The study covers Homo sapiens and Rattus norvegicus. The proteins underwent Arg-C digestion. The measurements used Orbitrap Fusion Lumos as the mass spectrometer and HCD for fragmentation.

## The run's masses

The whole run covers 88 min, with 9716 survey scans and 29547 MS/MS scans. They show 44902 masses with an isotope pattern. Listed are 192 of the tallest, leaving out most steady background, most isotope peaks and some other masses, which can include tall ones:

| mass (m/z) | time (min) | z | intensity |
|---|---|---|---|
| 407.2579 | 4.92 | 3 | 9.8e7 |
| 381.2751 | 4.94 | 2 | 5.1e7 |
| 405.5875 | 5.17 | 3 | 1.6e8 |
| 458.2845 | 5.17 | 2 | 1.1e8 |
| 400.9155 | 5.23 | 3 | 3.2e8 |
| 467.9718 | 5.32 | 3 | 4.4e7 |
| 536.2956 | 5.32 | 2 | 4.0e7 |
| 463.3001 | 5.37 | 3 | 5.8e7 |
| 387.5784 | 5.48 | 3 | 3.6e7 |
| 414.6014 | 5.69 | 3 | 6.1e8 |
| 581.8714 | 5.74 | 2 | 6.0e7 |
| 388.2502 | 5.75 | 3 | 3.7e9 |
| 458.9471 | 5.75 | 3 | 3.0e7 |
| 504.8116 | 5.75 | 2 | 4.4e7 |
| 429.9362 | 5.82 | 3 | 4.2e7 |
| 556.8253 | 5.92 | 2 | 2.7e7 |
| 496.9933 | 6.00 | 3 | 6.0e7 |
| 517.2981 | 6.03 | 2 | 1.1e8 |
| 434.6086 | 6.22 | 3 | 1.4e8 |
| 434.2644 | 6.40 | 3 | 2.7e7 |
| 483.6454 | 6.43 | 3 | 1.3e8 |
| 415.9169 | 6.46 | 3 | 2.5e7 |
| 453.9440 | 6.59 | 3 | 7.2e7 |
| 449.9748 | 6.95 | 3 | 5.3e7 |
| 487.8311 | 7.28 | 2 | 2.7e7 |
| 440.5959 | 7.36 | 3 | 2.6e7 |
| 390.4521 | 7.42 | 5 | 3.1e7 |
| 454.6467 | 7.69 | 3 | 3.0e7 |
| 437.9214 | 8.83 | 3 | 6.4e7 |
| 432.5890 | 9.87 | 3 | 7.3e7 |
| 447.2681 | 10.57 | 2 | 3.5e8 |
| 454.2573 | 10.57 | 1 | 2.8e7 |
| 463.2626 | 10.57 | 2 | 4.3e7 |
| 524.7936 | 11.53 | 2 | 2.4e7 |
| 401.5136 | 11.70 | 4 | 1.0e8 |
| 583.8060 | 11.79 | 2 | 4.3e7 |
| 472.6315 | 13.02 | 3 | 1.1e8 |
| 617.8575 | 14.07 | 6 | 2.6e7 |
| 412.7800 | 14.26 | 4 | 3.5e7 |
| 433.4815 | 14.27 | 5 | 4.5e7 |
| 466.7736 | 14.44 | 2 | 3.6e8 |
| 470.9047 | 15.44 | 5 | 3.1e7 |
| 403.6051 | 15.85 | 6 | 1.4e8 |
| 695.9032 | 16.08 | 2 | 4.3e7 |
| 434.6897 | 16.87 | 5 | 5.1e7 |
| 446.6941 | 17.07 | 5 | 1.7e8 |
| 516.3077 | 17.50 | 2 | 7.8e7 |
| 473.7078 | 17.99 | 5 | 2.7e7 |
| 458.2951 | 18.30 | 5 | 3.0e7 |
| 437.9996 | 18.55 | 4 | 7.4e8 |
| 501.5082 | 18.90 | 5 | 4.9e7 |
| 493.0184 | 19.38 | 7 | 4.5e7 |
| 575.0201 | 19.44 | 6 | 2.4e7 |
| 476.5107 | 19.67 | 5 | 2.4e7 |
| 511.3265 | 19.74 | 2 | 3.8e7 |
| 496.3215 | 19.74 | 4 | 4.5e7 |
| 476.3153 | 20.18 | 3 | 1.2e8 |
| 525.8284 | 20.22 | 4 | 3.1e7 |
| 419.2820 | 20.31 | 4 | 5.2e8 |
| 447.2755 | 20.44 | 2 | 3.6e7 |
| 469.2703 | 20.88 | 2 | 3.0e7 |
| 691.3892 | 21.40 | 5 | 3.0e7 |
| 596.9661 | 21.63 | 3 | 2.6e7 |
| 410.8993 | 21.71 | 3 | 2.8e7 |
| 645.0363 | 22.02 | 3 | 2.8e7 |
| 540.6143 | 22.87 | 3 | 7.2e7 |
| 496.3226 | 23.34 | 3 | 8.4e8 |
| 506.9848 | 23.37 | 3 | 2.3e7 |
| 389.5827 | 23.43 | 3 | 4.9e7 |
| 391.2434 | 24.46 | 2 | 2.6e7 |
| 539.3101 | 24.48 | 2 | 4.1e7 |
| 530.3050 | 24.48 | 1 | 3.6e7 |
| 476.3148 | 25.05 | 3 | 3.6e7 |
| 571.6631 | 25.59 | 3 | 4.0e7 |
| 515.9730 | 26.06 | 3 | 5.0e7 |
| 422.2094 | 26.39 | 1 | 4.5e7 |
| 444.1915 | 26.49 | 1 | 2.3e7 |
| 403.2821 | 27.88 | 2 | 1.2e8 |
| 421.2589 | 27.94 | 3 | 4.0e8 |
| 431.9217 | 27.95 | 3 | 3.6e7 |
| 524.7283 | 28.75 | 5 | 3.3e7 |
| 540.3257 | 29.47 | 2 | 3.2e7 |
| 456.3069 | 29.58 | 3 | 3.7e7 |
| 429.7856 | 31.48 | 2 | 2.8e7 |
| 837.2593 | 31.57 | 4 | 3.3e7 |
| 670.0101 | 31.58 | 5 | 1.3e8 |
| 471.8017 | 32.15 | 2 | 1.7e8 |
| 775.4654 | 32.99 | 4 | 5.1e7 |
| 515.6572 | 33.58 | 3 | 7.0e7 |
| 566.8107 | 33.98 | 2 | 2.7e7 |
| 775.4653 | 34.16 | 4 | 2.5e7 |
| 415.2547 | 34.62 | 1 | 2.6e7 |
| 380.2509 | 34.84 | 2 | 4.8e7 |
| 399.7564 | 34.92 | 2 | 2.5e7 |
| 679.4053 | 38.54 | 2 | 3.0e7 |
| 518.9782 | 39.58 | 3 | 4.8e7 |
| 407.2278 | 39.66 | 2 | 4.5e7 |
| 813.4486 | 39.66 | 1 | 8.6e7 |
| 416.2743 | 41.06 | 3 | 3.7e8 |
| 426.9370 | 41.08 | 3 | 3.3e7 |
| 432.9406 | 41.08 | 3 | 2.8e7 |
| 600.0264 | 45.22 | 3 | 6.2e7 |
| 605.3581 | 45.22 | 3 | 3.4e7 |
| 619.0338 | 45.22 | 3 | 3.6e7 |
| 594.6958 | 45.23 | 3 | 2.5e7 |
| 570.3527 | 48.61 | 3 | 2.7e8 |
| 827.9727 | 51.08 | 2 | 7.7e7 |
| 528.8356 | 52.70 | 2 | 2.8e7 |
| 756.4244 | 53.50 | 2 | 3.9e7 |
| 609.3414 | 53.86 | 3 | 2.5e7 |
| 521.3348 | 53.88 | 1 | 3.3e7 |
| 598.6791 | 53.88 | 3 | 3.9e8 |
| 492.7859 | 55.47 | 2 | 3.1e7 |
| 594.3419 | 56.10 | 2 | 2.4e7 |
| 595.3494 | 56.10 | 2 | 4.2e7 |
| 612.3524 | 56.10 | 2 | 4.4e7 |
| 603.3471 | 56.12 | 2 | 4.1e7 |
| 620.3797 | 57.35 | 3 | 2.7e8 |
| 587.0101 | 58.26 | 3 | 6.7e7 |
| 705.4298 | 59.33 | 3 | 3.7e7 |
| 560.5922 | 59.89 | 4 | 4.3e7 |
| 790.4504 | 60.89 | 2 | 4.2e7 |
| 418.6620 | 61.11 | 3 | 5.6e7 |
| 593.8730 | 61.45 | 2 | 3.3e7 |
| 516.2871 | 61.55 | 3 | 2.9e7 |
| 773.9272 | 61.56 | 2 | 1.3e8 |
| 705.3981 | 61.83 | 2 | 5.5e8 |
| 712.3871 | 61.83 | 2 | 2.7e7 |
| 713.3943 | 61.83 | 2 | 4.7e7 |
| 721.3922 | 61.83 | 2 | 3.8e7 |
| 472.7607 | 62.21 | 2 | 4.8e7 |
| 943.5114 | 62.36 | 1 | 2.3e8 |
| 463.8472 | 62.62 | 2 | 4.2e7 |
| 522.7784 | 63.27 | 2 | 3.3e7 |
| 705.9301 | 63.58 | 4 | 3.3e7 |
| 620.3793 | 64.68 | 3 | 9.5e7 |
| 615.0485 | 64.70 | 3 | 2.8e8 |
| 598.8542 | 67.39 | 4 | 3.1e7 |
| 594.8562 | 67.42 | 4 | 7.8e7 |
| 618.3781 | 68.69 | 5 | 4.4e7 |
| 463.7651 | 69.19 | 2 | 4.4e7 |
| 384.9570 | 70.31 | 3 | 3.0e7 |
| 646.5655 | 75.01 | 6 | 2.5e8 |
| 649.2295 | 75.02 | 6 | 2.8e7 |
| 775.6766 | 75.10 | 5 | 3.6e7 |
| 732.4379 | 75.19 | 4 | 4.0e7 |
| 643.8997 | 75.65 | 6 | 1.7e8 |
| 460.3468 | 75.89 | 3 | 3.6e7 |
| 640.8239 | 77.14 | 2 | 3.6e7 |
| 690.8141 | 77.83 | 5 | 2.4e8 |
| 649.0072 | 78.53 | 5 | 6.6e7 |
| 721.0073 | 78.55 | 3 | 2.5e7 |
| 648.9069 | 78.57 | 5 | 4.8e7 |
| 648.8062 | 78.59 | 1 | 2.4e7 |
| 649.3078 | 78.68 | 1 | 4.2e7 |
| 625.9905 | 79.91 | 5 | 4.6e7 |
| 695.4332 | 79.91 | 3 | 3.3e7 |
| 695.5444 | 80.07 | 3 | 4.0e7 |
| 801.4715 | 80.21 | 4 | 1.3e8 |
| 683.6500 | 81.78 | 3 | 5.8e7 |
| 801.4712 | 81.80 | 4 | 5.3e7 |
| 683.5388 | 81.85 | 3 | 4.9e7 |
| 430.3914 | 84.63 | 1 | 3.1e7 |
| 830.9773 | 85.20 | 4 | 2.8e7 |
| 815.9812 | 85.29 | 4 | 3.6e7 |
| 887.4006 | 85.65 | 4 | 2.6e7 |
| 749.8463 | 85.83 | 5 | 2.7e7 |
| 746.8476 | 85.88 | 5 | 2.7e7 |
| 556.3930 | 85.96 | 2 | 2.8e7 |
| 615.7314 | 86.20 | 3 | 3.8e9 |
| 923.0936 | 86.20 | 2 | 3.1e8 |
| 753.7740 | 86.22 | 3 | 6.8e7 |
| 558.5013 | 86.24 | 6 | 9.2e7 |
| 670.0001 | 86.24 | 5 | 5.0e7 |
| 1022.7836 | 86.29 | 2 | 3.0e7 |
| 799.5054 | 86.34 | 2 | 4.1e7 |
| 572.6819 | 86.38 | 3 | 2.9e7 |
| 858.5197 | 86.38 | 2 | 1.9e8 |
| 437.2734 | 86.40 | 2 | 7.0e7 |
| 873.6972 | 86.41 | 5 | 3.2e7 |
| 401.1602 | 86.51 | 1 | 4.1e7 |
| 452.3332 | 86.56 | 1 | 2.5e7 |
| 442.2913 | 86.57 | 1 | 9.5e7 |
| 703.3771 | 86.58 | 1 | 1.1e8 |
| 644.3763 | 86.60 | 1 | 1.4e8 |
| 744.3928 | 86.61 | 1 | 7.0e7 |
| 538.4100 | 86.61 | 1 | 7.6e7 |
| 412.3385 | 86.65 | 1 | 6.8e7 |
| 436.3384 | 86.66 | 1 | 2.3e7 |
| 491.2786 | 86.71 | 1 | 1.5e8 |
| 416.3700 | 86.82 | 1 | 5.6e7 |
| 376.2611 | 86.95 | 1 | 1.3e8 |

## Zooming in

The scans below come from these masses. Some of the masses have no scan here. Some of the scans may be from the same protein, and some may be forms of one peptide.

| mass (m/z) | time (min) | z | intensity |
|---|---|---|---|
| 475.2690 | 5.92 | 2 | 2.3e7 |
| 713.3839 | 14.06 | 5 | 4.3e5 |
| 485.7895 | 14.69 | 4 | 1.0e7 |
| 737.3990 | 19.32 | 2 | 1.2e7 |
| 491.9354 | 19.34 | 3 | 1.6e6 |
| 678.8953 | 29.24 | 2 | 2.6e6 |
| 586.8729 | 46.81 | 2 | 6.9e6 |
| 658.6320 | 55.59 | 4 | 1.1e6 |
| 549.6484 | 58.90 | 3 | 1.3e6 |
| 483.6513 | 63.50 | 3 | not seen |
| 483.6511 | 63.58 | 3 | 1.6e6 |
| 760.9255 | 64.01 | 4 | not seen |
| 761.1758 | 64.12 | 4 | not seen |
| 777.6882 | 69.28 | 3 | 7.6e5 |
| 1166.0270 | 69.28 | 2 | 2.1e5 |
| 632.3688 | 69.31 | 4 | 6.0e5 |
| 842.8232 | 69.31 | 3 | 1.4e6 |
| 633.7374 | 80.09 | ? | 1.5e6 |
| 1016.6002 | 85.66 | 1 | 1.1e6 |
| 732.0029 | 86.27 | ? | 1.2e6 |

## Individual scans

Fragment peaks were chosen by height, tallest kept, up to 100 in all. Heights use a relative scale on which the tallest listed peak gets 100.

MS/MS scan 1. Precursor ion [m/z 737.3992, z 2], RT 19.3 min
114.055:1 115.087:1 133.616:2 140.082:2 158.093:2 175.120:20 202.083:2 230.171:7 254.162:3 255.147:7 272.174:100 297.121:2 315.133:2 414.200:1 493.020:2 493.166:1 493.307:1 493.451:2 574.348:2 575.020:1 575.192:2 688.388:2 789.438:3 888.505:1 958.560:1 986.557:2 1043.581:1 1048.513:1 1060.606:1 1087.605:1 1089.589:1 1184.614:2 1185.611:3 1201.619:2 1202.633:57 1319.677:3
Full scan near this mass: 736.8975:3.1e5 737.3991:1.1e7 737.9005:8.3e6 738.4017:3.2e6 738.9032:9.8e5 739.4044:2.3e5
Best candidate: (ac)-ASNVTNK(tmt)TDPR, probability 0.99
Protein: Heterogeneous nuclear ribonucleoprotein C (Hnrnpc, G3V9R8, Rattus norvegicus)
Ions assigned: y1+ +R = 175.120, y2+ +P = 272.174, y7+ = 1060.606, b1+ +(ac)-A = 114.055, b3+ +SN = 315.133, b4+ +V = 414.200, b7+ +TNK(tmt) = 986.557, b8+ +T = 1087.605, b9+ +D = 1202.633, y1-NH3+ = 158.093, y2-H2O+ = 254.162, y2-NH3+ = 255.147, y7-NH3+ = 1043.581, b3-H2O+ = 297.121, b9-H2O+ = 1184.614, b9-NH3+ = 1185.611, a7+ = 958.560, SN internal = 202.083, K(tmt)TD internal = 574.348, NK(tmt)TD internal = 688.388, tag ion = 230.171

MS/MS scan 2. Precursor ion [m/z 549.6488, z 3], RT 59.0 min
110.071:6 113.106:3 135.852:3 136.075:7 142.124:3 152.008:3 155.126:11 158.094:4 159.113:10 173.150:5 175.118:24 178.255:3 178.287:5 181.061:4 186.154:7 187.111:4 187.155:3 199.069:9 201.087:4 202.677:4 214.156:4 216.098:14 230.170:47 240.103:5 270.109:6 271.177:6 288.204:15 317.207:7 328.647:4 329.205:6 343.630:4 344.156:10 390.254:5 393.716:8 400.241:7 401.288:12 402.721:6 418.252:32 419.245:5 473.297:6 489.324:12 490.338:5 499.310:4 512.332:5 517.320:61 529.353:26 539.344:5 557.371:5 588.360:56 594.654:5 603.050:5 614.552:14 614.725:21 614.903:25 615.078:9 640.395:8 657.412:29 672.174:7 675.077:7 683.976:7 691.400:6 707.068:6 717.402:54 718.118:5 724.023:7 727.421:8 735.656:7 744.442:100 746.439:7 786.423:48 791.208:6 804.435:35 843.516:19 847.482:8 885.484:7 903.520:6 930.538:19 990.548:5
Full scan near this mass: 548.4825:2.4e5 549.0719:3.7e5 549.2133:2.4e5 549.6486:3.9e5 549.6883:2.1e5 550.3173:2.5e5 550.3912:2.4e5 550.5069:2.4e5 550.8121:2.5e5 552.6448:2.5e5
Best candidate: (tmt)-STVAESVSQQILR, probability 0.99
Protein: Active regulator of SIRT1 (RPS19BP1, Q86WX3, Homo sapiens)
Ions assigned: y1+ +R = 175.118, y2+ +L = 288.204, y3+ +I = 401.288, y4+ +Q = 529.353, y5+ +Q = 657.412, y5++ = 329.205, y6+ +S = 744.442, y7+ +V = 843.516, y8+ +S = 930.538, b1+ +(tmt)-S = 317.207, b2+ +T = 418.252, b3+ +V = 517.320, b4+ +A = 588.360, b5+ +E = 717.402, b6+ +S = 804.435, b7+ +V = 903.520, b8+ +S = 990.548, y1-NH3+ = 158.094, y2-NH3+ = 271.177, y4-NH3+ = 512.332, y6-NH3+ = 727.421, b2-H2O+ = 400.241, b3-H2O+ = 499.310, b6-H2O+ = 786.423, b7-H2O+ = 885.484, a2+ = 390.254, a3+ = 489.324, SV-CO internal = 159.113, SV internal = 187.111, AE internal = 201.087, SQ internal = 216.098, SQQ internal = 344.156, tag ion = 230.170

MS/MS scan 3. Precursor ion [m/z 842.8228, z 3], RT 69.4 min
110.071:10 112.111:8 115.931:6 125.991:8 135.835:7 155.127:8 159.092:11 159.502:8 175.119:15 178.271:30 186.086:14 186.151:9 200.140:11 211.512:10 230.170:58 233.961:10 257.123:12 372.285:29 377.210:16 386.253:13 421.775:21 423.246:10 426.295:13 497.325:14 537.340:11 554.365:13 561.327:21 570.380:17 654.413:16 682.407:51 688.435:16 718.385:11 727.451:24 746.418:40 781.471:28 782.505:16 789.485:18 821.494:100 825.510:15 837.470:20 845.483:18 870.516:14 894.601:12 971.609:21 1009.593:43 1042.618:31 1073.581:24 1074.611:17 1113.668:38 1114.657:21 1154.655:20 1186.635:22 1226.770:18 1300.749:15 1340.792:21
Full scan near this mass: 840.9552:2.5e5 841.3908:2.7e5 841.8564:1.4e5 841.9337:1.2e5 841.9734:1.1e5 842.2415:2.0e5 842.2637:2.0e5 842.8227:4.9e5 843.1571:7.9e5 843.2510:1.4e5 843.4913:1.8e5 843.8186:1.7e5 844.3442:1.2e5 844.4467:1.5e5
Best candidate: (tmt)-M(ox)IAGQVLDINLAAEPK(tmt)VNR, probability 0.99
Protein: Heterogeneous nuclear ribonucleoprotein C (Hnrnpc, G3V9R8, Rattus norvegicus)
Ions assigned: y1+ +R = 175.119, y5++ = 421.775, y7+ +AE = 1042.618, y8+ +A = 1113.668, y9+ +L = 1226.770, y10+ +N = 1340.792, y11++ +I = 727.451, b1+ +(tmt)-M(ox) = 377.210, b3+ +IA = 561.327, b5+ +GQ = 746.418, b6+ +V = 845.483, b8+ +LD = 1073.581, y5-NH3+ = 825.510, b2-CH4SO+ = 426.295, b8-CH4SO+ = 1009.593, prec-CH4SO+++ = 821.494, AGQ internal = 257.123, tag ion = 230.170

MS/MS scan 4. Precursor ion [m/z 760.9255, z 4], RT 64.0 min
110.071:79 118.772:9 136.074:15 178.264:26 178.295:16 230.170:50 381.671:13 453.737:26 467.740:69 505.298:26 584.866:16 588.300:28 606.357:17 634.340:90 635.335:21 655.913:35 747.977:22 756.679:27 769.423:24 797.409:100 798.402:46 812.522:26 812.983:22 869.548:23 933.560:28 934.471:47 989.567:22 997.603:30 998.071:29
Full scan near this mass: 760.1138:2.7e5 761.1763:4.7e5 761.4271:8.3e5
Best candidate: (tmt)-FQEYHIQQNEALAAK(tmt)AGLLGQPR, probability 0.90
Protein: Mitochondrial import inner membrane translocase subunit Tim9 (TIMM9, Q9Y5J7, Homo sapiens)
Ions assigned: y9++ = 584.866, y11++ +AA = 655.913, y13++ +AL = 747.977, y16++ +QNE = 933.560, b2+ +(tmt)-FQ = 505.298, b3+ +E = 634.340, b4+ +Y = 797.409, b5+ +H = 934.471, b5++ = 467.740, b7++ +IQ = 588.300, a3+ = 606.357, prec-NH3++++ = 756.679, Imm-H = 110.071, Imm-Y = 136.074, tag ion = 230.170

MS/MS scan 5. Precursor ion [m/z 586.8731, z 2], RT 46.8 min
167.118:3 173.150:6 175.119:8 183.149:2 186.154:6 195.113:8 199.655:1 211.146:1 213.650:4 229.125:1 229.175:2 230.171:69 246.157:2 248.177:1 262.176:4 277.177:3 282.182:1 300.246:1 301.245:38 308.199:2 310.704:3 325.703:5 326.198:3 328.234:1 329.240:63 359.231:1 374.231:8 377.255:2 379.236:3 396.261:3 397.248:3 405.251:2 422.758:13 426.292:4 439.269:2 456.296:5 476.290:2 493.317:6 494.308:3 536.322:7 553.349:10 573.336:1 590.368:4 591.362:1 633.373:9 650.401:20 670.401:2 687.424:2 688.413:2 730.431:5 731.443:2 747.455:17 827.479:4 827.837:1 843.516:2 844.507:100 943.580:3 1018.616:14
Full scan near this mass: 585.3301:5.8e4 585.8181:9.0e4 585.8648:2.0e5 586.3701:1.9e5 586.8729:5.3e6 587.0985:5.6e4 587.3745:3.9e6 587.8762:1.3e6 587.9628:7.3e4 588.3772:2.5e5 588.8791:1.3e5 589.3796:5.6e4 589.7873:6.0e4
Best candidate: (tmt)-VPPPPPIAR, probability 0.99
Protein: Heterogeneous nuclear ribonucleoprotein C (Hnrnpc, G3V9R8, Rattus norvegicus)
Ions assigned: y1+ +R = 175.119, y2+ +A = 246.157, y4+ +PI = 456.296, y5+ +P = 553.349, y5++ = 277.177, y6+ +P = 650.401, y6++ = 325.703, y7+ +P = 747.455, y7++ = 374.231, y8+ +P = 844.507, y8++ = 422.758, b1+ +(tmt)-V = 329.240, b2+ +P = 426.292, y4-NH3+ = 439.269, y5-NH3+ = 536.322, y6-NH3+ = 633.373, y7-NH3+ = 730.431, y8-NH3+ = 827.479, a1+ = 301.245, PP-CO internal = 167.118, PI-CO internal = 183.149, PP internal = 195.113, PI internal = 211.146, PIA internal = 282.182, PPI internal = 308.199, PPIA internal = 379.236, PPPI internal = 405.251, PPPIA internal = 476.290, tag ion = 230.171

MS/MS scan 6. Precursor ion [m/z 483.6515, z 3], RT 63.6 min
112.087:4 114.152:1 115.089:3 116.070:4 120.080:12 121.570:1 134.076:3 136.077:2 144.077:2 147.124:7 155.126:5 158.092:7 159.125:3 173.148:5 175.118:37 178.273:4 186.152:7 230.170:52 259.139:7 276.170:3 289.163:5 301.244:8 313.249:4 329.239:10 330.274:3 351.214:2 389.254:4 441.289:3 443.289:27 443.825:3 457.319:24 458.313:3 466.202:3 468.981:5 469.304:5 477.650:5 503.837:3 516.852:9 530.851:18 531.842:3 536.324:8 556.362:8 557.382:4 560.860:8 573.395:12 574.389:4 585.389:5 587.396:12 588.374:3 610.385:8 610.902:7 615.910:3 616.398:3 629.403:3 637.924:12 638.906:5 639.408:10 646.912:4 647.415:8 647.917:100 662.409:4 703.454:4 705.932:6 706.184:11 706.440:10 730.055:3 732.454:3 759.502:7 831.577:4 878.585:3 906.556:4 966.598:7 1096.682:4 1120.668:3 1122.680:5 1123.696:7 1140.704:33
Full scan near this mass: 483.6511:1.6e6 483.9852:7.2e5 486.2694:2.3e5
Best candidate: (tmt)-VNLK(tmt)FLTR, probability 0.99
Protein: Active regulator of SIRT1 (RPS19BP1, Q86WX3, Homo sapiens)
Ions assigned: y1+ +R = 175.118, y2+ +T = 276.170, y3+ +L = 389.254, y4+ +F = 536.324, y6++ +LK(tmt) = 503.837, y7++ +N = 560.860, b1+ +(tmt)-V = 329.239, b2+ +N = 443.289, b3+ +L = 556.362, b4++ +K(tmt) = 457.319, b5++ +F = 530.851, b6++ +L = 587.396, b7++ +T = 637.924, y1-NH3+ = 158.092, y2-NH3+ = 259.139, b7-NH3++ = 629.403, a1+ = 301.244, prec-H2O+++ = 477.650, Imm-R-NH3 = 112.087, Imm-F = 120.080, tag ion = 230.170

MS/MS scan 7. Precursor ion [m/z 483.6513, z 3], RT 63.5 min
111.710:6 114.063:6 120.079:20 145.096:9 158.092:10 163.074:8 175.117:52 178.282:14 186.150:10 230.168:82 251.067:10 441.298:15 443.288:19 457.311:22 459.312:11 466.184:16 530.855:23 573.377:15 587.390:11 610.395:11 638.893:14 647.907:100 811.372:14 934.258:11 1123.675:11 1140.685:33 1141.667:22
The same precursor as scan 6 and at about the same time. Recurring here: scan 6's b2+, b4++, b5++, b6++ and y1+.
Best candidate: (tmt)-VNLK(tmt)FLTR, probability 0.98
Protein: Active regulator of SIRT1 (RPS19BP1, Q86WX3, Homo sapiens)
Ions assigned: y1+ +R = 175.117, b2+ +(tmt)-VN = 443.288, b4++ +LK(tmt) = 457.311, b5++ +F = 530.855, b6++ +L = 587.390, y1-NH3+ = 158.092, Imm-F = 120.079, tag ion = 230.168

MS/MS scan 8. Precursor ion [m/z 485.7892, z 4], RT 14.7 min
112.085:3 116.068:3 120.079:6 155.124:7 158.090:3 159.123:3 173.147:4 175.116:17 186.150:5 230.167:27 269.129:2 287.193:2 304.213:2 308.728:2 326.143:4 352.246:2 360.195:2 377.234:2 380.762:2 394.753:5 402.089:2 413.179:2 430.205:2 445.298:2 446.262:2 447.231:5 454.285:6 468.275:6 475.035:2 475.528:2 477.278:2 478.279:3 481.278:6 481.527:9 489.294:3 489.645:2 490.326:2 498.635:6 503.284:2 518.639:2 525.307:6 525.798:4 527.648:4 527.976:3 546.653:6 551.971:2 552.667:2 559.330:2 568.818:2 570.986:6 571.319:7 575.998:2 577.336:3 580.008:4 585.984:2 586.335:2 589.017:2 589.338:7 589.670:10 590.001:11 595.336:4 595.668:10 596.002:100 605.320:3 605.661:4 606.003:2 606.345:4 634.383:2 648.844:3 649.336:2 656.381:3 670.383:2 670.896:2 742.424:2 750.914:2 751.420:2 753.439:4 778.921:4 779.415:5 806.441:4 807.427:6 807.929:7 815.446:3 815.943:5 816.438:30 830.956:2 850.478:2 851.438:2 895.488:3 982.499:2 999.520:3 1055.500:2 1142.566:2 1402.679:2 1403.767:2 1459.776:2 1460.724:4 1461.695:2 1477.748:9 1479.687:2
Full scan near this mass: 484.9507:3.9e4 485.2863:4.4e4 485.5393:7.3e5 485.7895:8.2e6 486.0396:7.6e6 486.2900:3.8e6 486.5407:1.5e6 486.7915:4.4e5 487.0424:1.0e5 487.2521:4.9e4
Best candidate: (tmt)-GK(tmt)SGFNSK(tmt)SGQR, probability 0.99
Protein: Heterogeneous nuclear ribonucleoprotein C (Hnrnpc, G3V9R8, Rattus norvegicus)
Ions assigned: y1+ +R = 175.116, y3+ +GQ = 360.195, y4+ +S = 447.231, y6++ +SK(tmt) = 446.262, y7++ +N = 503.284, y9++ +GF = 605.320, y10++ +S = 648.844, b1+ +(tmt)-G = 287.193, b4++ +K(tmt)SG = 394.753, b6++ +FN = 525.307, b7++ +S = 568.818, b8+++ +K(tmt) = 498.635, b9+++ +S = 527.648, b10+++ +G = 546.653, b11+++ +Q = 589.338, y1-NH3+ = 158.090, y4-NH3+ = 430.205, prec-H2O++++ = 481.278, prec-NH3++++ = 481.527, Imm-R-NH3 = 112.085, Imm-F = 120.079, tag ion = 230.167, b11+++ iso1 = 589.670, b11+++ iso2 = 590.001

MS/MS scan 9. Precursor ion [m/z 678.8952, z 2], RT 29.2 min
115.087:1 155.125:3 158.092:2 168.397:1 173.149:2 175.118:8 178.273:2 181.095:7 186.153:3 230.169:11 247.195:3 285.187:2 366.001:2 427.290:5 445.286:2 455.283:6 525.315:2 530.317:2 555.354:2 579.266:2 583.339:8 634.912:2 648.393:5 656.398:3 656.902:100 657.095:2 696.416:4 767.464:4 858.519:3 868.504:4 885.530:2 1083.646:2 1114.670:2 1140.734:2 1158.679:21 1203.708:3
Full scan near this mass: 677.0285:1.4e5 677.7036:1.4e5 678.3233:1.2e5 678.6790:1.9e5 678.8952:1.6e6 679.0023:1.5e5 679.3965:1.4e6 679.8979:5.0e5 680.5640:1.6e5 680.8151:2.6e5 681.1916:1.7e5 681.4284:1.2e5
Best candidate: no reliable match

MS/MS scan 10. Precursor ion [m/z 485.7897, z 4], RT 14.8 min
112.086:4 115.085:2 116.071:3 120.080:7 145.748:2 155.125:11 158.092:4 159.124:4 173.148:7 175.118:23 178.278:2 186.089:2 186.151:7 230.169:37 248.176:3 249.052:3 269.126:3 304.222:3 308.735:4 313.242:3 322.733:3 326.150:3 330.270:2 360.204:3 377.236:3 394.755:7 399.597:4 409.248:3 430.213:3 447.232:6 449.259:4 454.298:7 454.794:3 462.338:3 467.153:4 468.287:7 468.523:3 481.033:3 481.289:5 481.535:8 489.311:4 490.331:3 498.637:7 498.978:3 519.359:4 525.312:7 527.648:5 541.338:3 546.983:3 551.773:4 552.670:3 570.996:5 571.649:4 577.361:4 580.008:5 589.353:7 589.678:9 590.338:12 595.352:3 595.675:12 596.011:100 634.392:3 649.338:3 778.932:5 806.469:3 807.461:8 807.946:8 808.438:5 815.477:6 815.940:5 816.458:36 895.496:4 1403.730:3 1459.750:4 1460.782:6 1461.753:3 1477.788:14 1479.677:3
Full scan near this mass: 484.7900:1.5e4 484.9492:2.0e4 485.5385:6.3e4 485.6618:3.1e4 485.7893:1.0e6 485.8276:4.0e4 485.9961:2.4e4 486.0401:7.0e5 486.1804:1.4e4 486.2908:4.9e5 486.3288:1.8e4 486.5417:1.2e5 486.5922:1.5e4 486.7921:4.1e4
The same precursor as scan 8 and at about the same time. Recurring here: that scan's b4++, b6++, b8+++, b9+++, y1+, y3+ and y4+.
Best candidate: (tmt)-GK(tmt)SGFNSK(tmt)SGQR, probability 0.98
Protein: Heterogeneous nuclear ribonucleoprotein C (Hnrnpc, G3V9R8, Rattus norvegicus)
Ions assigned: y1+ +R = 175.118, y3+ +GQ = 360.204, y4+ +S = 447.232, b2++ +(tmt)-GK(tmt) = 322.733, b4++ +SG = 394.755, b5++ +F = 468.287, b6++ +N = 525.312, b8+++ +SK(tmt) = 498.637, b9+++ +S = 527.648, b11+++ +GQ = 589.353, y1-NH3+ = 158.092, y4-NH3+ = 430.213, prec-H2O++++ = 481.289, prec-NH3++++ = 481.535, Imm-R-NH3 = 112.086, Imm-F = 120.080, tag ion = 230.169

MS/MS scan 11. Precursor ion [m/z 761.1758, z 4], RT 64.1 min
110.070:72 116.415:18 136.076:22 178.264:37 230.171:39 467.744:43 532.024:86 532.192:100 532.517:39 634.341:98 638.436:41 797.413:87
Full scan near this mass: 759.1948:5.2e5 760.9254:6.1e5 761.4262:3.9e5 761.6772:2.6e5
Best candidate: no reliable match

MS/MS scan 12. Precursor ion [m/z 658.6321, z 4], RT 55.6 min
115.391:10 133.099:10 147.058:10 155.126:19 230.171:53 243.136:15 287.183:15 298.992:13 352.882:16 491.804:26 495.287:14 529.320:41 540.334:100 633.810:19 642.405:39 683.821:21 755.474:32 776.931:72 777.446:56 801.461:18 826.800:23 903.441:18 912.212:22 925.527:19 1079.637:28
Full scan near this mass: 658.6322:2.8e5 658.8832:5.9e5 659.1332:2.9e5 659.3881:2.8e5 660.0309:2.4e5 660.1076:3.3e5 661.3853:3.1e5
Best candidate: (tmt)-GLELLAASEAPRDPPGQAK(tmt)PR, probability 0.90
Protein: Active regulator of SIRT1 (RPS19BP1, Q86WX3, Homo sapiens)
Ions assigned: y7++ = 491.804, y8++ +P = 540.334, b3+ +(tmt)-GLE = 529.320, b4+ +L = 642.405, b13++ = 776.931, LE internal = 243.136, tag ion = 230.171

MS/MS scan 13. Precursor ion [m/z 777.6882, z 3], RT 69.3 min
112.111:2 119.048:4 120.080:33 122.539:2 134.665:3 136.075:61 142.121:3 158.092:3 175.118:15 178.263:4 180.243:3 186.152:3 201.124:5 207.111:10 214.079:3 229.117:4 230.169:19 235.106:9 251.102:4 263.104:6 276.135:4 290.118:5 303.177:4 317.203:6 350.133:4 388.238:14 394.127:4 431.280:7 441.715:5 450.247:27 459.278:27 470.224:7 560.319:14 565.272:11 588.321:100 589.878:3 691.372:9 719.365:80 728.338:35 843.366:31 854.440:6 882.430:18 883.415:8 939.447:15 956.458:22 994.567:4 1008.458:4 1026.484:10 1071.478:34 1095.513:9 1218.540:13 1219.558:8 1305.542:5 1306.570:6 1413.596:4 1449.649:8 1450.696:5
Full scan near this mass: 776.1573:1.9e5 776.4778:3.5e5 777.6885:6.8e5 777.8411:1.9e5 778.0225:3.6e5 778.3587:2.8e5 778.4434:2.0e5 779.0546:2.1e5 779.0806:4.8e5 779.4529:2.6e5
Best candidate: (tmt)-SAAEMYGSSFDLDYDFQR, probability 0.99
Protein: Heterogeneous nuclear ribonucleoprotein C (Hnrnpc, G3V9R8, Rattus norvegicus)
Ions assigned: y1+ +R = 175.118, y2+ +Q = 303.177, y3+ +F = 450.247, y4+ +D = 565.272, y5+ +Y = 728.338, y6+ +D = 843.366, y7+ +L = 956.458, y8+ +D = 1071.478, y9+ +F = 1218.540, y12+ +GSS = 1449.649, b1+ +(tmt)-S = 317.203, b2+ +A = 388.238, b3+ +A = 459.278, b4+ +E = 588.321, b5+ +M = 719.365, b6+ +Y = 882.430, b7+ +G = 939.447, b8+ +S = 1026.484, y1-NH3+ = 158.092, b8-H2O+ = 1008.458, b9-H2O+ = 1095.513, a3+ = 431.280, DL-CO internal = 201.124, DL internal = 229.117, SF internal = 235.106, FD internal = 263.104, FQ internal = 276.135, SFD internal = 350.133, DYD internal = 394.127, Imm-F = 120.080, Imm-Y = 136.075, tag ion = 230.169

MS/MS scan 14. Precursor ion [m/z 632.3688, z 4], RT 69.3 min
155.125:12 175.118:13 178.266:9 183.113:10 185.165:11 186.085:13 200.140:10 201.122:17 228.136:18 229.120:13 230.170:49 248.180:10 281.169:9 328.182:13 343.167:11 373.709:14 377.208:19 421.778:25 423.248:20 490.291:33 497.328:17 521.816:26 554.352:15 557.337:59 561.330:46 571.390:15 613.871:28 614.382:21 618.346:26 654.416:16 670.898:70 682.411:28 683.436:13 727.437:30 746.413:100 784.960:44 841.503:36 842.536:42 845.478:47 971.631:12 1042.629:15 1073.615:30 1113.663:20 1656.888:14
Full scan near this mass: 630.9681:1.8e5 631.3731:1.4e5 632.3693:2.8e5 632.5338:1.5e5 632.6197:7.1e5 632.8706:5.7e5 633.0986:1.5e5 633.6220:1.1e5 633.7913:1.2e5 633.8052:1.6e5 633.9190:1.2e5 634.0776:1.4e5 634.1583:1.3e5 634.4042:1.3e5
Same neutral mass as scan 3, in a different charge state and at about the same time. Shared peaks include scan 3's b3+, b5+, b6+, y1+, y5++, y7+, y8+ and y11++.
Best candidate: (tmt)-M(ox)IAGQVLDINLAAEPK(tmt)VNR, probability 0.99
Protein: Heterogeneous nuclear ribonucleoprotein C (Hnrnpc, G3V9R8, Rattus norvegicus)
Ions assigned: y1+ +R = 175.118, y5+ = 842.536, y5++ = 421.778, y7+ +AE = 1042.629, y7++ = 521.816, y8+ +A = 1113.663, y8++ = 557.337, y9++ +L = 613.871, y10++ +N = 670.898, y11++ +I = 727.437, y12++ +D = 784.960, y13++ +L = 841.503, b1+ +(tmt)-M(ox) = 377.208, b2+ +I = 490.291, b3+ +A = 561.330, b4+ +G = 618.346, b5+ +Q = 746.413, b6+ +V = 845.478, b3-CH4SO+ = 497.328, b4-CH4SO+ = 554.352, b5-CH4SO+ = 682.411, QV-CO internal = 200.140, QV internal = 228.136, LD internal = 229.120, EPK(tmt)V internal = 683.436, tag ion = 230.170

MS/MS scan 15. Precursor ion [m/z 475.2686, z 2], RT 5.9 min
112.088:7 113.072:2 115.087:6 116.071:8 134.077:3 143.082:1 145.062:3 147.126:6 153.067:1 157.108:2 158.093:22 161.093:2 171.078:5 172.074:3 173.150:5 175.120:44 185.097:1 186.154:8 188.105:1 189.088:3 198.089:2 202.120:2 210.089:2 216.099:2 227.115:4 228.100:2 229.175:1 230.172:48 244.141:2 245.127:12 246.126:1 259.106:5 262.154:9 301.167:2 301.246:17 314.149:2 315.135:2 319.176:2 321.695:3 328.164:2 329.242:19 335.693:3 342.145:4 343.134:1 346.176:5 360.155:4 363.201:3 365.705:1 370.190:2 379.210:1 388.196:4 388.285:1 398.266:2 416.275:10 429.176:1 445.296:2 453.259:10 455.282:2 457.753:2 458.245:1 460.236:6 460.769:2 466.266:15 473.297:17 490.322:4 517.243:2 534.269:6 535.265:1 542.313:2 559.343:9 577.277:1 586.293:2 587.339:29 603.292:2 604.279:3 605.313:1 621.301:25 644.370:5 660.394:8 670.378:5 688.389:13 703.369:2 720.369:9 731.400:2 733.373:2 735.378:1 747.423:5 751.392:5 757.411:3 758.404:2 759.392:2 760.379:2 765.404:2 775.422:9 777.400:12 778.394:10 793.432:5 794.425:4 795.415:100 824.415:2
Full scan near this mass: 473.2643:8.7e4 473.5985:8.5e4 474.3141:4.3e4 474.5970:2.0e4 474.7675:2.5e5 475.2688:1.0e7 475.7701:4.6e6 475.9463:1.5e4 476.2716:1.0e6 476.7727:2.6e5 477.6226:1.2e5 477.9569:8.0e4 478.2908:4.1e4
Best candidate: (tmt)-VSGNTSR, probability 0.99
Protein: Heterogeneous nuclear ribonucleoprotein C (Hnrnpc, G3V9R8, Rattus norvegicus)
Ions assigned: y1+ +R = 175.120, y2+ +S = 262.154, y3+ +T = 363.201, y5+ +GN = 534.269, y6+ +S = 621.301, b1+ +(tmt)-V = 329.242, b2+ +S = 416.275, b3+ +G = 473.297, b4+ +N = 587.339, b5+ +T = 688.389, b6+ +S = 775.422, y1-NH3+ = 158.093, y2-H2O+ = 244.141, y2-NH3+ = 245.127, y3-NH3+ = 346.176, y5-NH3+ = 517.243, y6-H2O+ = 603.292, y6-NH3+ = 604.279, b2-H2O+ = 398.266, b3-H2O+ = 455.282, b5-H2O+ = 670.378, b6-H2O+ = 757.411, a1+ = 301.246, a4+ = 559.343, a5+ = 660.394, a6+ = 747.423, prec-H2O++ = 466.266, SG internal = 145.062, TS-CO internal = 161.093, TS-H2O internal = 171.078, GN internal = 172.074, NT-CO internal = 188.105, TS internal = 189.088, NT-H2O internal = 198.089, NT internal = 216.099, SGN internal = 259.106, SGNT internal = 360.155, Imm-R-NH3 = 112.088, tag ion = 230.172

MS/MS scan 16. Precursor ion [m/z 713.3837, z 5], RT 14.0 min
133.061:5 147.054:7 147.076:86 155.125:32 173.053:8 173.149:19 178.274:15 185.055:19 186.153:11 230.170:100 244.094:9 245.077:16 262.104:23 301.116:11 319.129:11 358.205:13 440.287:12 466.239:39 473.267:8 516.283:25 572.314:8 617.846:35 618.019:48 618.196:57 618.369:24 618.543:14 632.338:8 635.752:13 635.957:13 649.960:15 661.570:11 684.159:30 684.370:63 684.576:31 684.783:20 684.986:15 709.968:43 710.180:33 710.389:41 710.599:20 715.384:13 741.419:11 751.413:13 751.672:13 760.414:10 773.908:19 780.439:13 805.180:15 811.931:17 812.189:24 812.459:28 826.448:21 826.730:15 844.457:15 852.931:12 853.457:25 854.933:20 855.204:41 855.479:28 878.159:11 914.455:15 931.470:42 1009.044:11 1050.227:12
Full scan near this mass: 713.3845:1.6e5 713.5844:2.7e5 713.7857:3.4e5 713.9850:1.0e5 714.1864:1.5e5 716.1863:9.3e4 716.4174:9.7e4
Best candidate: (tmt)-AREETDK(tmt)EEPASK(tmt)QQK(tmt)TENGAGDQ, probability 0.90
Protein: Lupus La protein (SSB, P05455, Homo sapiens)
Ions assigned: y1+ +Q = 147.076, y2+ +D = 262.104, y3+ +G = 319.129, y15++ = 1009.044, y18+++ +K(tmt)EE = 878.159, b4+ = 715.384, b4++ = 358.205, b6+ +TD = 931.470, b6++ = 466.239, b8+++ +K(tmt)E = 473.267, b9++ +E = 773.908, b9+++ = 516.283, b11+++ +PA = 572.314, y2-H2O+ = 244.094, y2-NH3+ = 245.077, y3-H2O+ = 301.116, b2-NH3+ = 440.287, b6-NH3+ = 914.455, prec-NH3^5 = 709.968, tag ion = 230.170

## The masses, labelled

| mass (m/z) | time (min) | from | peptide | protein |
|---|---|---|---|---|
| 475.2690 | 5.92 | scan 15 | (tmt)-VSGNTSR | Hnrnpc |
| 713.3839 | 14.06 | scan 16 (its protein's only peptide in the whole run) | (tmt)-AREETDK(tmt)EEPASK(tmt)QQK(tmt)TENGAGDQ | SSB (rests on one peptide) |
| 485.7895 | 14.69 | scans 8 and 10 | (tmt)-GK(tmt)SGFNSK(tmt)SGQR | Hnrnpc |
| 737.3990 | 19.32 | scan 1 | (ac)-ASNVTNK(tmt)TDPR | Hnrnpc |
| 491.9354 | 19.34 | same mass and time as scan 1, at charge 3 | (ac)-ASNVTNK(tmt)TDPR | Hnrnpc |
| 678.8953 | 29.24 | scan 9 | unlabelled | - |
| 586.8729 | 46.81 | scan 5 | (tmt)-VPPPPPIAR | Hnrnpc |
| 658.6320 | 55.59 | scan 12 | (tmt)-GLELLAASEAPRDPPGQAK(tmt)PR | RPS19BP1 |
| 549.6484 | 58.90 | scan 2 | (tmt)-STVAESVSQQILR | RPS19BP1 |
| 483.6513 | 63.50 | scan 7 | (tmt)-VNLK(tmt)FLTR | RPS19BP1 |
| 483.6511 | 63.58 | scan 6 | (tmt)-VNLK(tmt)FLTR | RPS19BP1 |
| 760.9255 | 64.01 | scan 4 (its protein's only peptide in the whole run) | (tmt)-FQEYHIQQNEALAAK(tmt)AGLLGQPR | TIMM9 (rests on one peptide) |
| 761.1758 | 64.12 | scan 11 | unlabelled | - |
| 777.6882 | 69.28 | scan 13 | (tmt)-SAAEMYGSSFDLDYDFQR | Hnrnpc |
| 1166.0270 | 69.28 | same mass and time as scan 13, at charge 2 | (tmt)-SAAEMYGSSFDLDYDFQR | Hnrnpc |
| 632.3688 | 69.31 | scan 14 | (tmt)-M(ox)IAGQVLDINLAAEPK(tmt)VNR | Hnrnpc |
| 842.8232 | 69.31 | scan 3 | (tmt)-M(ox)IAGQVLDINLAAEPK(tmt)VNR | Hnrnpc |
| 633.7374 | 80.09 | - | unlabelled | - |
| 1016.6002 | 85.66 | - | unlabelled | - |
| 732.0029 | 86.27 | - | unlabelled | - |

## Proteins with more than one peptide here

- Scans 1, 3, 5, 8, 10, 13, 14 and 15: 6 peptides of Heterogeneous nuclear ribonucleoprotein C (Hnrnpc, G3V9R8, Rattus norvegicus). These scans cover residues 2-12, 74-92, 100-117, 130-138, 148-154 and 156-167 of its 298 residues.
- Scans 2, 6, 7 and 12: 3 peptides of Active regulator of SIRT1 (RPS19BP1, Q86WX3, Homo sapiens). These scans cover residues 9-29, 74-81 and 84-96 of its 136 residues.